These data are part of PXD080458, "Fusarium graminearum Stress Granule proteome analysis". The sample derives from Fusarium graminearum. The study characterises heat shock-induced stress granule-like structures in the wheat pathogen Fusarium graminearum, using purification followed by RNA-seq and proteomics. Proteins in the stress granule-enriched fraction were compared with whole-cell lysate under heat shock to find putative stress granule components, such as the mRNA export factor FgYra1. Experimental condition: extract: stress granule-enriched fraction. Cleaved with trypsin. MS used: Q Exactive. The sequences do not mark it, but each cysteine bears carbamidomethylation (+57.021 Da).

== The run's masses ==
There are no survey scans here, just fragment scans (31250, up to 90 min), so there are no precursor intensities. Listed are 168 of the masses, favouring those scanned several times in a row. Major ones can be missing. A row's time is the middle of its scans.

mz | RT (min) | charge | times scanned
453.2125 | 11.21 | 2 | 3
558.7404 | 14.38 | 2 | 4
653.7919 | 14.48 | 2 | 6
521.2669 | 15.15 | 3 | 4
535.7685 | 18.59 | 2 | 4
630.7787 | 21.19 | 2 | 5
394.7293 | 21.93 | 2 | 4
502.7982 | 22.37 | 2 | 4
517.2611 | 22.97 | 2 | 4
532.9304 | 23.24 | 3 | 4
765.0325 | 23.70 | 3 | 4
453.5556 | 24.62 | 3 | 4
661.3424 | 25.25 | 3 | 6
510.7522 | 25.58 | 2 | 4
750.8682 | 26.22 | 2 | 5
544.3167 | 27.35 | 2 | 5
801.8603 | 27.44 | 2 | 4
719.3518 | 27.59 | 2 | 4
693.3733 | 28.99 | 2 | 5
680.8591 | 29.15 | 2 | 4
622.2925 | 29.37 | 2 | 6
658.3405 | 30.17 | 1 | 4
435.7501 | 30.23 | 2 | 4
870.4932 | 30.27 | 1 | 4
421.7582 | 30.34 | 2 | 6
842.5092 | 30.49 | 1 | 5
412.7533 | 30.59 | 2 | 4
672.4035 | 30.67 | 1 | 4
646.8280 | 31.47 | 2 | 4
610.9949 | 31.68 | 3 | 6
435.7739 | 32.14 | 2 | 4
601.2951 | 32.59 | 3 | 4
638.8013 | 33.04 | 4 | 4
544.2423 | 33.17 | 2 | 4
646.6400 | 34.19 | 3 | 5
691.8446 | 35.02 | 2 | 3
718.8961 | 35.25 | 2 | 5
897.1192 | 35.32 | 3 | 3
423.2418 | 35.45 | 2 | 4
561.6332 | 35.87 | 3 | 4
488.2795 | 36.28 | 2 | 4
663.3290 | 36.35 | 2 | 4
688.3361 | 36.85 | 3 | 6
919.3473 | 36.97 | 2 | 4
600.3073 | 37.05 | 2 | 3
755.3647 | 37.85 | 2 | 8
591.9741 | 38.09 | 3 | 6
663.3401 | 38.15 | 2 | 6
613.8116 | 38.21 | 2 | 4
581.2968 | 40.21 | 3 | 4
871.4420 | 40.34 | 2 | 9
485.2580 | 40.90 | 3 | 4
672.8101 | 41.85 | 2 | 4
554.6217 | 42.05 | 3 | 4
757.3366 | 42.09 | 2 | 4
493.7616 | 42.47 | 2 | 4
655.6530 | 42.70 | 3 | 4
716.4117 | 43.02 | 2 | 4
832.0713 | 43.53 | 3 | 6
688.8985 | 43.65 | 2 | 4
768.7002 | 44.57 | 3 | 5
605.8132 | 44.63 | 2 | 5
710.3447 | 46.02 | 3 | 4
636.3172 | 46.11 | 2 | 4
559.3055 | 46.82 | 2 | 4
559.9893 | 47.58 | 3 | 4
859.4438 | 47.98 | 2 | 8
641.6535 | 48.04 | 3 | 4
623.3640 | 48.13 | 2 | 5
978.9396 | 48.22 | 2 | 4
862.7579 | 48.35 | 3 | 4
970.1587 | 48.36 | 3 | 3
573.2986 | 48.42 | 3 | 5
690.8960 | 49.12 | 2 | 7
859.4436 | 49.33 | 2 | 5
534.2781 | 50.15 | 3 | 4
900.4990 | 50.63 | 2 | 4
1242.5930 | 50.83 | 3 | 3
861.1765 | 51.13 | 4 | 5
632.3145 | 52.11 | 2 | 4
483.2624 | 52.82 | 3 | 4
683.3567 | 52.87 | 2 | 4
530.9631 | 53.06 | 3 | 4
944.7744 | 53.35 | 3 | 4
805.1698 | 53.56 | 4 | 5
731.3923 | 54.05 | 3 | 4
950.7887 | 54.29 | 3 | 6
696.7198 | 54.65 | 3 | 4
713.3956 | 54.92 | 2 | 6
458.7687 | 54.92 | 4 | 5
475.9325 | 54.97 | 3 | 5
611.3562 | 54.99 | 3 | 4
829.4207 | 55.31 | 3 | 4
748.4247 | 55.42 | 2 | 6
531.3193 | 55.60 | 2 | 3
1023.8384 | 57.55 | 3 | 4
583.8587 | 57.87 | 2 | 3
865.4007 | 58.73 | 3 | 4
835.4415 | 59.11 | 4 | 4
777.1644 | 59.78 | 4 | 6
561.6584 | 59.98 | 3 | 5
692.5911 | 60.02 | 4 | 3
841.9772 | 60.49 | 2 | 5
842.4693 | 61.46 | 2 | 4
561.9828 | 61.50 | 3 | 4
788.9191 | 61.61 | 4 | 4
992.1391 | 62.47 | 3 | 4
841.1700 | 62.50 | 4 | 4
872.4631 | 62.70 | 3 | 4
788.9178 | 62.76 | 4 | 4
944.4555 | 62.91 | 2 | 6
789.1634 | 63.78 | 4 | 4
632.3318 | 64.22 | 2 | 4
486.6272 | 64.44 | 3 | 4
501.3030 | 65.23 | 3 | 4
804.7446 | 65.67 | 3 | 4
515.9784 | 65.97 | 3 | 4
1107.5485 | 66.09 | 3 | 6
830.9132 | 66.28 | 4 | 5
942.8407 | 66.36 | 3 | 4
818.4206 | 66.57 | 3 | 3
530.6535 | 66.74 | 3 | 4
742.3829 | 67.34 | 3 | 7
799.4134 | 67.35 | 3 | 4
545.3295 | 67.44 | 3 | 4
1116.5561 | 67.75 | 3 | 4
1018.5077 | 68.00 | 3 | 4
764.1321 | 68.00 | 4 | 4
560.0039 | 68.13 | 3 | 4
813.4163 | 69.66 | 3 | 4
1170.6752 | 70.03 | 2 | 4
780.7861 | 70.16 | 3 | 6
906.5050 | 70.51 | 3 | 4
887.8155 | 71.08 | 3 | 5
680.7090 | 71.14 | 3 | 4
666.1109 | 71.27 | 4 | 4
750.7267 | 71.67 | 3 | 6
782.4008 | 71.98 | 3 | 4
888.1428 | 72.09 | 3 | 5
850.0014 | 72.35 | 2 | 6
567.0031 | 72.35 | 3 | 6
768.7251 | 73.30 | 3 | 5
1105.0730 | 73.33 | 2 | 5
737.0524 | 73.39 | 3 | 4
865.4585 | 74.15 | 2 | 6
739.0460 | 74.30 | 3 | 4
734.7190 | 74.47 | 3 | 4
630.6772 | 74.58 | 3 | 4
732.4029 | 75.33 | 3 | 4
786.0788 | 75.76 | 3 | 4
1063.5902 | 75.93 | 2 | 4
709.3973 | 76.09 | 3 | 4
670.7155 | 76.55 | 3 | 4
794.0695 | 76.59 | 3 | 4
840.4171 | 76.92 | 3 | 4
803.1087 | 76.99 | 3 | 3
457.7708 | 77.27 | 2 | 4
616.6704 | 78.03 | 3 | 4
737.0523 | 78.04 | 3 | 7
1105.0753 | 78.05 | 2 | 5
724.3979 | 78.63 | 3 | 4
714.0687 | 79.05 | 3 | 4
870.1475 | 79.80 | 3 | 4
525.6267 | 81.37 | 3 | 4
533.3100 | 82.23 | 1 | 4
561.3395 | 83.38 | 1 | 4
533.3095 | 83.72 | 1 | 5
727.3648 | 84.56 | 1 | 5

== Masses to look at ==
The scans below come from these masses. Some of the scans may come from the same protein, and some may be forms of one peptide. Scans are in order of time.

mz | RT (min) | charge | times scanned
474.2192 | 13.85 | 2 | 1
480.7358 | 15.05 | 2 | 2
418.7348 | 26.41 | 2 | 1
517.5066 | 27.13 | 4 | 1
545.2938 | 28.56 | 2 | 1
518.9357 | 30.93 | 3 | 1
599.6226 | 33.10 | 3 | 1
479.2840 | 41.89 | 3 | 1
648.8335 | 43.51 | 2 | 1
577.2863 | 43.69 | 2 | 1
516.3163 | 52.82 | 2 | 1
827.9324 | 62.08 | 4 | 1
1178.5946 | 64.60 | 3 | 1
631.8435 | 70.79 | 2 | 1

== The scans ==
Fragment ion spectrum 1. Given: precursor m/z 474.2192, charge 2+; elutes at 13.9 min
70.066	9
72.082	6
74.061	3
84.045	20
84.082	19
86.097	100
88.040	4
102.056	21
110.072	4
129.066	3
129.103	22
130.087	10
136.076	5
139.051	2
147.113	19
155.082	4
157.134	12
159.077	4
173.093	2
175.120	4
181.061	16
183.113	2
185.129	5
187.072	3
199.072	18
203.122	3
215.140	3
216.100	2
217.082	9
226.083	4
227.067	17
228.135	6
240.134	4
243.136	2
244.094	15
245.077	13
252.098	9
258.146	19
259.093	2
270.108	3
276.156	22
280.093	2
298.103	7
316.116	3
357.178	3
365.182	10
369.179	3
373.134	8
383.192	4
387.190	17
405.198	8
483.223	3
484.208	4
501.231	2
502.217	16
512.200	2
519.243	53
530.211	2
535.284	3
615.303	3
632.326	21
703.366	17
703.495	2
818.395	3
Peak labels:
147.113,y1 +K
276.156,y2 +E
405.198,y3 +E
519.243,y4 +N
632.326,y5 +L
703.366,y6 +A
818.395,y7 +D
245.077,b2 +ED
316.116,b3 +A
129.103,y1-18
130.087,y1-17
258.146,y2-18
387.190,y3-18
501.231,y4-18
502.217,y4-17
615.303,y5-17
227.067,b2-18
298.103,b3-18
102.056,a1
217.082,a2
157.134,internal-AL-28
159.077,internal-DA-28
185.129,internal-AL
187.072,internal-DA
216.100,internal-NE-28
226.083,internal-NE-18
228.135,internal-LN
244.094,internal-NE
259.093,internal-EE
357.178,internal-LNE
373.134,internal-NEE
84.045,immonium E-18
84.082,immonium K-17
86.097,immonium L/I
88.040,immonium D
Candidates: {"EDALNEEK": "99%"}
From: Flavin reductase like domain-containing protein (FUG_LOCUS103826, A0A2H3FM11, Gibberella zeae)

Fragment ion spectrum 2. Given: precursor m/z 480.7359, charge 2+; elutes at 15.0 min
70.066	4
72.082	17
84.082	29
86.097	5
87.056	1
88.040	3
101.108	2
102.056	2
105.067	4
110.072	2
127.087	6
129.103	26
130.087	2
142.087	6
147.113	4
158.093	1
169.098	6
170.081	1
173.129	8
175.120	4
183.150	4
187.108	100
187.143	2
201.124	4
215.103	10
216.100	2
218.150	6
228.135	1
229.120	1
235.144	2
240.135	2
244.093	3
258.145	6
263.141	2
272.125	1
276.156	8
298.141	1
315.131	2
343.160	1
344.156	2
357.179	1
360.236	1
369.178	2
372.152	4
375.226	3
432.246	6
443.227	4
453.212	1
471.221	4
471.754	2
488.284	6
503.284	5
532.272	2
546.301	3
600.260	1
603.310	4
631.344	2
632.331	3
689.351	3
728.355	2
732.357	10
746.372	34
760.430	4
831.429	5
Peak labels:
147.113,y1 +K
276.156,y2 +E
375.226,y3 +V
432.246,y4 +G
503.284,y5 +A
632.331,y6 +E
689.351,y7 +G
746.372,y8 +G
215.103,b2 +DV
272.125,b3 +G
129.103,y1-18
130.087,y1-17
258.145,y2-18
728.355,y8-18
88.040,a1
187.108,a2
201.124,internal-VE-28
228.135,internal-AGV
229.120,internal-VE
244.093,internal-GGE
315.131,internal-GGEA
343.160,internal-VGGE
357.179,internal-EAGV
72.082,immonium V
84.082,immonium K-17
101.108,immonium K
102.056,immonium E
Candidates: {"DVGGEAGVEK": "99%"}
From: Flavin reductase like domain-containing protein (FUG_LOCUS103826, A0A2H3FM11, Gibberella zeae)

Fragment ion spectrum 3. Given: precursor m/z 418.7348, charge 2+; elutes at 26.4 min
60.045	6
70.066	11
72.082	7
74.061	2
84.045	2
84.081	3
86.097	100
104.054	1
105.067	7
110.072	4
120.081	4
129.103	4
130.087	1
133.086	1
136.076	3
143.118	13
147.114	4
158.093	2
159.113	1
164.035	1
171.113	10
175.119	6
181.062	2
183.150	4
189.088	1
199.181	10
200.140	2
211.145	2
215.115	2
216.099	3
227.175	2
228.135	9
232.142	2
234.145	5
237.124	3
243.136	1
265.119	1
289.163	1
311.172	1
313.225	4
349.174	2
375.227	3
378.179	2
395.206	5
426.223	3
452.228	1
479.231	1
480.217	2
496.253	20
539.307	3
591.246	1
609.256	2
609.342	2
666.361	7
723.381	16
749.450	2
Peak labels:
175.119,y1 +R
232.142,y2 +G
395.206,y3 +Y
496.253,y4 +T
609.342,y5 +I
666.361,y6 +G
723.381,y7 +G
171.113,b2 +LG
228.135,b3 +G
158.093,y1-17
215.115,y2-17
378.179,y3-17
479.231,y4-17
143.118,a2
200.140,a3
237.124,internal-TY-28
265.119,internal-TY
74.061,immonium T
86.097,immonium L/I
136.076,immonium Y
Candidates: {"LGGITYGR": "99%"}
From: Flavin reductase like domain-containing protein (FUG_LOCUS103826, A0A2H3FM11, Gibberella zeae)

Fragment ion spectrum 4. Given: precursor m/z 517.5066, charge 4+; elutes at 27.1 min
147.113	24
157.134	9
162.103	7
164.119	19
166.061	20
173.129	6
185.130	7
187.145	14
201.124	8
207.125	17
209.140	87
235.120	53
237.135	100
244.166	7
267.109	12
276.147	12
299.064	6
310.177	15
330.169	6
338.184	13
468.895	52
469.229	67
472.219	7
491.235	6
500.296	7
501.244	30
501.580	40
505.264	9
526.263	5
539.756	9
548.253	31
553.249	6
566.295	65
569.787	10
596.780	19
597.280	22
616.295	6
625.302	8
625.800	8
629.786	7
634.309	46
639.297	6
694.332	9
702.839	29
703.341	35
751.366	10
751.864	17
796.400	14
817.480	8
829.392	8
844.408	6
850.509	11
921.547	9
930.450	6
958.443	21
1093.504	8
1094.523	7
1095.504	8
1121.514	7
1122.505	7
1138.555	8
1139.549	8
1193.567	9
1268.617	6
Peak labels:
147.113,y1 +K
310.177,y2 +Y
796.400,y7
505.264,y9^2 +GR
569.787,y10^2 +E
634.309,y11^2 +E
702.839,y12^2 +H
468.895,y12^3
751.366,y13^2 +P
501.244,y13^3
237.135,b2 +HV
338.184,b3 +T
566.295,b5 +ID
625.302,y11-18^2
625.800,y11-17^2
209.140,a2
173.129,internal-VT-28
201.124,internal-VT
207.125,internal-PH-28
235.120,internal-PH
267.109,internal-HE
330.169,internal-TID
472.219,internal-EEGR
469.229,y12^3+i
501.580,y13^3+i
703.341,y12^2+i
751.864,y13^2+i
Candidates: {"HVTIDPHEEGRPAGFNYK": "99%"}
From: Flavin reductase like domain-containing protein (FUG_LOCUS103826, A0A2H3FM11, Gibberella zeae)

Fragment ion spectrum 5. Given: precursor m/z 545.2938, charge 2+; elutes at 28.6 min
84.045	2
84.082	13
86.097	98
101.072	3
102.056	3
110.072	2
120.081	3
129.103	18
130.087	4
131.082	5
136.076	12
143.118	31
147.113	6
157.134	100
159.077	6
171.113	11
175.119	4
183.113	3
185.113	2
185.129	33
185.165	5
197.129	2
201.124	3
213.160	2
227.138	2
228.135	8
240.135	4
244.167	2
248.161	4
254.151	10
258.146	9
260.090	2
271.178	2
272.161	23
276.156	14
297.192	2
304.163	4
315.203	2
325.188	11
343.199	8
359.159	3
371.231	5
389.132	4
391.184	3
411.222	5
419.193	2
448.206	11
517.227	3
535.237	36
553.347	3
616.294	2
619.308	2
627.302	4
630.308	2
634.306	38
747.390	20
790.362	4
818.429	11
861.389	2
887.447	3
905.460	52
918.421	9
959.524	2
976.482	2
Peak labels:
147.113,y1 +K
276.156,y2 +E
391.184,y3 +D
448.206,y4 +G
535.237,y5 +S
634.306,y6 +V
747.390,y7 +I
818.429,y8 +A
905.460,y9 +S
185.129,b2 +AI
272.161,b3 +S
343.199,b4 +A
129.103,y1-18
130.087,y1-17
258.146,y2-18
517.227,y5-18
616.294,y6-18
887.447,y9-18
254.151,b3-18
325.188,b4-18
157.134,a2
244.167,a3
315.203,a4
131.082,internal-SA-28
159.077,internal-SA
183.113,internal-IS-18
185.165,internal-IV-28
201.124,internal-IS
213.160,internal-IV
260.090,internal-SGD
359.159,internal-VSGD
371.231,internal-SAIV
389.132,internal-SGDE
84.045,immonium E-18
84.082,immonium K-17
86.097,immonium L/I
102.056,immonium E
Candidates: {"AISAIVSGDEK": "99%"}
From: Profilin (FUG_LOCUS356392, A0A4U9FGY6, Gibberella zeae)

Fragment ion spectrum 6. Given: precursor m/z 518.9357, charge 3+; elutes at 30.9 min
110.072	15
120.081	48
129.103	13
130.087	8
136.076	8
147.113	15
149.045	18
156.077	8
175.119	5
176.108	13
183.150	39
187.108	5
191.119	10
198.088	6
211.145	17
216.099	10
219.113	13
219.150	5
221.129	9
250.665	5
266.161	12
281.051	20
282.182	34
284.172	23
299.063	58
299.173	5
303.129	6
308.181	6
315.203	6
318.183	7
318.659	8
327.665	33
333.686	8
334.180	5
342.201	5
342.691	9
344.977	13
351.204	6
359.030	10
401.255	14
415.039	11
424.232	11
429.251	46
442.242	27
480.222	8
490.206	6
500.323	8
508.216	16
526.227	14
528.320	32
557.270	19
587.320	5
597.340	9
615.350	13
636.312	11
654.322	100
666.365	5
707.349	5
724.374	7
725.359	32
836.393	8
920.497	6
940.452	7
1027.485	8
Peak labels:
147.113,y1 +K
284.172,y2 +H
442.242,y4 +GT
557.270,y5 +D
654.322,y6 +P
327.665,y6^2
725.359,y7 +A
940.452,y9 +SQ
1027.485,y10 +S
211.145,b2 +PI
282.182,b3 +A
429.251,b4 +F
528.320,b5 +V
615.350,b6 +S
129.103,y1-18
130.087,y1-17
266.161,y2-18
424.232,y4-18
636.312,y6-18
318.659,y6-18^2
707.349,y7-18
836.393,y8-17
597.340,b6-18
183.150,a2
401.255,a4
500.323,a5
187.108,internal-VS
191.119,internal-AF-28
198.088,internal-SQ-18
216.099,internal-SQ
219.113,internal-AF
303.129,internal-SSQ
318.183,internal-AFV
508.216,internal-PDGTH
110.072,immonium H
120.081,immonium F
Candidates: {"PIAFVSSQAPDGTHK": "99%"}
From: Flavin reductase like domain-containing protein (FUG_LOCUS103826, A0A2H3FM11, Gibberella zeae)

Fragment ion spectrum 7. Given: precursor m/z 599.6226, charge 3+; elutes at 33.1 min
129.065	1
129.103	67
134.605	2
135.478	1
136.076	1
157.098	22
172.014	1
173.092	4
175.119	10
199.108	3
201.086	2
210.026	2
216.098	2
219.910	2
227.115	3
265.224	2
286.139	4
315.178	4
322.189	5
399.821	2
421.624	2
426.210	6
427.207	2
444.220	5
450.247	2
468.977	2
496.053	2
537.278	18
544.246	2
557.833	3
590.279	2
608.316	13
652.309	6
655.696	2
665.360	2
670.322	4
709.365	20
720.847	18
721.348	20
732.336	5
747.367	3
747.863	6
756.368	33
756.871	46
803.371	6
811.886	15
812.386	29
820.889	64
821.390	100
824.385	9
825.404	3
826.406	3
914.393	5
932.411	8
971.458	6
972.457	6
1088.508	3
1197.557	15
Peak labels:
175.119,y1 +R
322.189,y2 +F
450.247,y3 +Q
537.278,y4 +S
608.316,y5 +A
709.365,y6 +T
824.385,y7 +D
971.458,y8 +F
1197.557,y10 +PE
720.847,y12^2 +SR
756.368,y13^2 +A
820.889,y14^2 +E
157.098,b2 +GV
286.139,b3 +E
826.406,b8
1088.508,b10 +FD
811.886,b15^2
590.279,y10-18^2
747.367,y13-18^2
803.371,b15-17^2
129.103,a2
173.092,internal-TA
201.086,internal-EA
216.098,internal-SQ
315.178,internal-ASR
444.220,internal-EASR
721.348,y12^2+i
756.871,y13^2+i
812.386,b15^2+i
821.390,y14^2+i
972.457,y8+i
Candidates: {"GVEASRPEFDTASQFR": "99%"}
From: Flavin reductase like domain-containing protein (FUG_LOCUS103826, A0A2H3FM11, Gibberella zeae)

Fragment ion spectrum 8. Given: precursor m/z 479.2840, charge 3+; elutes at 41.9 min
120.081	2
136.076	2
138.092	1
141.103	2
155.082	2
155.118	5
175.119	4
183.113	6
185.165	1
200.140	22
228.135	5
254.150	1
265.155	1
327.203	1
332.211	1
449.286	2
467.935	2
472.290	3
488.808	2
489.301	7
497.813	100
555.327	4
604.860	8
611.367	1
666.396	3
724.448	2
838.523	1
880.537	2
Peak labels:
175.119,y1 +R
472.290,y4 +PIS
449.286,y8^2
497.813,y9^2 +P
555.327,y10^2 +D
604.860,y11^2 +V
228.135,b2 +NL
327.203,b3 +V
611.367,y5-17
724.448,y6-17
880.537,y8-17
488.808,y9-18^2
489.301,y9-17^2
200.140,a2
155.082,internal-PG
254.150,internal-PGV
Candidates: {"NLVDPGVLRPISR": "99%"}
From: Flavin reductase like domain-containing protein (FUG_LOCUS103826, A0A2H3FM11, Gibberella zeae)

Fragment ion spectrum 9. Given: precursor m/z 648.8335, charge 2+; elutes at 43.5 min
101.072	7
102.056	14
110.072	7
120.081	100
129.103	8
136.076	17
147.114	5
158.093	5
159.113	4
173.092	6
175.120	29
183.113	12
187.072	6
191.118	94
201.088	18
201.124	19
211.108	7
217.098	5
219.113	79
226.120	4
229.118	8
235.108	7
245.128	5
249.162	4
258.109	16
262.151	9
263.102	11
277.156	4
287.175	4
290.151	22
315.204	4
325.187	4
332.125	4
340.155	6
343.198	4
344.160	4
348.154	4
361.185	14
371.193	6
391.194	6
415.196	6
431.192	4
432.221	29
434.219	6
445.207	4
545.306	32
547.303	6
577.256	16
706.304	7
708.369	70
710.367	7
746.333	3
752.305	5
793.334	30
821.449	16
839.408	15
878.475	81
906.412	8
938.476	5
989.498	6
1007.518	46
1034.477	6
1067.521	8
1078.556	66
Peak labels:
175.120,y1 +R
361.185,y3 +GE
432.221,y4 +A
545.306,y5 +I
708.369,y6 +Y
821.449,y7 +L
878.475,y8 +G
1007.518,y9 +E
1078.556,y10 +A
219.113,b2 +AF
290.151,b3 +A
158.093,y1-17
344.160,y3-17
415.196,y4-17
191.118,a2
173.092,internal-AE-28
187.072,internal-EG
201.088,internal-AE
249.162,internal-LY-28
258.109,internal-AEG
277.156,internal-LY
348.154,internal-FAE
371.193,internal-AEGL
102.056,immonium E
120.081,immonium F
136.076,immonium Y
Candidates: {"AFAEGLYIAGER": "99%"}
From: Profilin (FUG_LOCUS356392, A0A4U9FGY6, Gibberella zeae)
Apparently also in the isolation window: FDSVSDLM(ox)QLSEGEESR (3+, m/z 648.95): y2 262.151, b2 263.102, y3 391.194, y5 577.256, y6 706.304, y7 793.334, y9 1034.477

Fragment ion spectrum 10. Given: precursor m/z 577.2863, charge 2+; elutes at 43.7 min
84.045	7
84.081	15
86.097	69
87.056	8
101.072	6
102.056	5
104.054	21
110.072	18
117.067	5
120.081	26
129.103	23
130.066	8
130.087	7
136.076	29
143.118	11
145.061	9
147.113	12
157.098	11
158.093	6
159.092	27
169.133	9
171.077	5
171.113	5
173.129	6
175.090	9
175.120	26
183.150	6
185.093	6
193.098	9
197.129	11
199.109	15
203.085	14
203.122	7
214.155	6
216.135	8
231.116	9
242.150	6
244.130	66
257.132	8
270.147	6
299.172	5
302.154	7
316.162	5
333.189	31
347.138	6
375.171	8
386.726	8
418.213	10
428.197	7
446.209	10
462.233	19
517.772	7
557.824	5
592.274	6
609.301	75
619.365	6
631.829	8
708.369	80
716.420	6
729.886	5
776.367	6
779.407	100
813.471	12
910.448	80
Peak labels:
175.120,y1 +R
333.189,y3 +GT
462.233,y4 +E
609.301,y5 +F
708.369,y6 +V
779.407,y7 +A
910.448,y8 +M
145.061,b2 +SG
244.130,b3 +V
375.171,b4 +M
446.209,b5 +A
158.093,y1-17
316.162,y3-17
592.274,y5-17
428.197,b5-18
117.067,a2
216.135,a3
418.213,a5
129.103,internal-GV-28
143.118,internal-AV-28
157.098,internal-GV
171.113,internal-AV
175.090,internal-MA-28
203.085,internal-MA
203.122,internal-VM-28
231.116,internal-VM
302.154,internal-VMA
84.045,immonium E-18
102.056,immonium E
104.054,immonium M
120.081,immonium F
Candidates: {"SGVMAVFEGTR": "99%"}
From: Flavin reductase like domain-containing protein (FUG_LOCUS103826, A0A2H3FM11, Gibberella zeae)

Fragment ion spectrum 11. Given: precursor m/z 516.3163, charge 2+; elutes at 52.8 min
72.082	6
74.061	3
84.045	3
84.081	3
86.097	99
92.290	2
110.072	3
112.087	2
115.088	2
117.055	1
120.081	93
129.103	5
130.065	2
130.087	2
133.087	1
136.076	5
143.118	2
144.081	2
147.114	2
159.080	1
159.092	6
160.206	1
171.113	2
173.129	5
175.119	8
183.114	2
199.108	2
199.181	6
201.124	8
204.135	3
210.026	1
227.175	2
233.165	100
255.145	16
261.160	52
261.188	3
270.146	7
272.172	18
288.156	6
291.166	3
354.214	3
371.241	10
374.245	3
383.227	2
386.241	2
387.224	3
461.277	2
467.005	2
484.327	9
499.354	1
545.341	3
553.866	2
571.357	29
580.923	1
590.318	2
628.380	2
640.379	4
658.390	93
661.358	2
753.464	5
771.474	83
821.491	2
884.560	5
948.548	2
Peak labels:
175.119,y1 +R
272.172,y2 +P
371.241,y3 +V
484.327,y4 +I
571.357,y5 +S
658.390,y6 +S
771.474,y7 +I
386.241,y7^2
884.560,y8 +L
261.160,b2 +FL
374.245,b3 +I
461.277,b4 +S
255.145,y2-17
354.214,y3-17
640.379,y6-18
753.464,y7-18
233.165,a2
173.129,internal-IS-28
183.114,internal-IS-18
199.181,internal-LI-28
201.124,internal-IS
227.175,internal-LI
270.146,internal-ISS-18
288.156,internal-ISS
387.224,internal-SSIV
72.082,immonium V
86.097,immonium L/I
112.087,immonium R-17
120.081,immonium F
Candidates: {"FLISSIVPR": "99%"}
From: Flavin reductase like domain-containing protein (FUG_LOCUS103826, A0A2H3FM11, Gibberella zeae)

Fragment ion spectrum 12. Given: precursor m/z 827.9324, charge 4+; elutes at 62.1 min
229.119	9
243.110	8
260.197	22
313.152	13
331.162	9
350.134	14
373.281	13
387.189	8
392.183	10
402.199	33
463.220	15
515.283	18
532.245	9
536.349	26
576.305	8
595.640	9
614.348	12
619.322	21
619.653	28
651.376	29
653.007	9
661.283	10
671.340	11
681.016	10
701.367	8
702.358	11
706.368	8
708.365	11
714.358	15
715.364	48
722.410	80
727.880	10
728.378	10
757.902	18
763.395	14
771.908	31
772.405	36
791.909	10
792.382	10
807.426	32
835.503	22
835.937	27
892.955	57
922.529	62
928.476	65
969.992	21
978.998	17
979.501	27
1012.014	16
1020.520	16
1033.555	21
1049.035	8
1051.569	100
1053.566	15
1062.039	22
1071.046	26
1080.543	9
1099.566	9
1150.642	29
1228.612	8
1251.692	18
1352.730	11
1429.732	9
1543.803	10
Peak labels:
260.197,y2 +IK
373.281,y3 +L
536.349,y4 +Y
651.376,y5 +D
722.410,y6 +A
835.503,y7 +L
922.529,y8 +S
1051.569,y9 +E
1150.642,y10 +V
1251.692,y11 +T
1352.730,y12 +T
331.162,b3 +TTQ
402.199,b4 +A
515.283,b5 +I
614.348,b6 +V
1429.732,b14
715.364,b14^2
771.908,b15^2 +I
807.426,b16^2 +A
835.937,b17^2 +G
892.955,b18^2 +N
595.640,b18^3
928.476,b19^2 +A
619.322,b19^3
978.998,b20^2 +T
653.007,b20^3
979.501,b29^3
1033.555,y9-18
313.152,b3-18
706.368,b14-18^2
763.395,b15-17^2
969.992,b20-18^2
1020.520,b21-18^2
1071.046,b22-18^2
1228.612,b25-18^2
229.119,internal-VE
243.110,internal-AGN
350.134,internal-ADY
387.189,internal-SLAD
392.183,internal-DYL
463.220,internal-LADY
619.653,b19^3+i
772.405,b15^2+i
Candidates: {"TTQAIVVGHHGEAQIAGNATTTVESLADYLIK": "99%"}
From: Profilin (FUG_LOCUS356392, A0A4U9FGY6, Gibberella zeae)

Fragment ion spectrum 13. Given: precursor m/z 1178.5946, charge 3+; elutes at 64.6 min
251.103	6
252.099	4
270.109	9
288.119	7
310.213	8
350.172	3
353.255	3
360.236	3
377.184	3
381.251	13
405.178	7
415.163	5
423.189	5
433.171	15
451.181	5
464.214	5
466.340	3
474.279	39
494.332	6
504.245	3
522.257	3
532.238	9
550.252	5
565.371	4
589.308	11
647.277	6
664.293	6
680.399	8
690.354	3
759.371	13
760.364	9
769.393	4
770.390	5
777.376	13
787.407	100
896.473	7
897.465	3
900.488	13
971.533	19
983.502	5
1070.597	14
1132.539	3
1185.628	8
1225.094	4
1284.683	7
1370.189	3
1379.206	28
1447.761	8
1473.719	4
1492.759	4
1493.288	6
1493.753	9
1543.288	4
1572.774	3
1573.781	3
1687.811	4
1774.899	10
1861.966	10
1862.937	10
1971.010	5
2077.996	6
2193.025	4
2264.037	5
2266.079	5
Peak labels: nothing assigned
Candidates: not identified

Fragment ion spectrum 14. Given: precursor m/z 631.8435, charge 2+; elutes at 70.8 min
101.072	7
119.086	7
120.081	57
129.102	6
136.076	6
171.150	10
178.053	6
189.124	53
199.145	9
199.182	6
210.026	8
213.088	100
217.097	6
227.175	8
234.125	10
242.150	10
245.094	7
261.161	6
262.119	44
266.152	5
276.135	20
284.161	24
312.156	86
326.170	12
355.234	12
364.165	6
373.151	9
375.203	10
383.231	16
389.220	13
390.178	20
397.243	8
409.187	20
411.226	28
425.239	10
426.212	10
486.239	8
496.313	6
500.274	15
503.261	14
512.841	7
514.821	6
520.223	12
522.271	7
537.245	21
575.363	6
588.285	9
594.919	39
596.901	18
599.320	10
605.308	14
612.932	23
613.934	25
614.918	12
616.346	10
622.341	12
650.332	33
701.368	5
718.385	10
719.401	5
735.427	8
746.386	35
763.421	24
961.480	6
Peak labels:
189.124,y2 +VA
500.274,y5 +PDV
262.119,b2 +FN
409.187,b3 +F
537.245,b4 +Q
650.332,b5 +L
763.421,b6 +L
245.094,b2-17
520.223,b4-17
746.386,b6-17
234.125,a2
622.341,a5
312.156,internal-PDV
326.170,internal-LPD
355.234,internal-QLL
389.220,internal-FQL
390.178,internal-NFQ
411.226,internal-PDVV
425.239,internal-LPDV
503.261,internal-NFQL
101.072,immonium Q
120.081,immonium F
Candidates: {"FNFQLLPDVVA": "99%"}
From: L-asparaginase II (FUG_LOCUS350173, A0A2H3FU67, Gibberella zeae)

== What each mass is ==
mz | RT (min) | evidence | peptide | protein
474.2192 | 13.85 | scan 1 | EDALNEEK | Flavin reductase like domain-containing protein (A0A2H3FM11)
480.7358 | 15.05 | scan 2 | DVGGEAGVEK | Flavin reductase like domain-containing protein (A0A2H3FM11)
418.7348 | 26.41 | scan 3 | LGGITYGR | Flavin reductase like domain-containing protein (A0A2H3FM11)
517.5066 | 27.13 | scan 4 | HVTIDPHEEGRPAGFNYK | Flavin reductase like domain-containing protein (A0A2H3FM11)
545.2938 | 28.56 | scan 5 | AISAIVSGDEK | Profilin (A0A4U9FGY6)
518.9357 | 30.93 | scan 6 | PIAFVSSQAPDGTHK | Flavin reductase like domain-containing protein (A0A2H3FM11)
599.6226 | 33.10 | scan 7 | GVEASRPEFDTASQFR | Flavin reductase like domain-containing protein (A0A2H3FM11)
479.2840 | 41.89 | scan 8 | NLVDPGVLRPISR | Flavin reductase like domain-containing protein (A0A2H3FM11)
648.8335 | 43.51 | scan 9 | AFAEGLYIAGER | Profilin (A0A4U9FGY6)
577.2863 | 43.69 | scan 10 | SGVMAVFEGTR | Flavin reductase like domain-containing protein (A0A2H3FM11)
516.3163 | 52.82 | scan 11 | FLISSIVPR | Flavin reductase like domain-containing protein (A0A2H3FM11)
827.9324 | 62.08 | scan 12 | TTQAIVVGHHGEAQIAGNATTTVESLADYLIK | Profilin (A0A4U9FGY6)
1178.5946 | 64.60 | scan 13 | unlabelled | -
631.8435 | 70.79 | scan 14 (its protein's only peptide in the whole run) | FNFQLLPDVVA | L-asparaginase II (A0A2H3FU67) (rests on one peptide)

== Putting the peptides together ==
- Scans 1, 2, 3, 4, 6, 7, 8, 10 and 11: 9 peptides of Flavin reductase like domain-containing protein (FUG_LOCUS103826, A0A2H3FM11, Gibberella zeae). These scans cover residues 15-30, 56-97, 212-222, 227-255 and 270-279 of its 286 residues.
- Scans 5, 9 and 12: 3 peptides of Profilin (FUG_LOCUS356392, A0A4U9FGY6, Gibberella zeae). These scans cover residues 46-56, 61-72 and 97-128 of its 131 residues.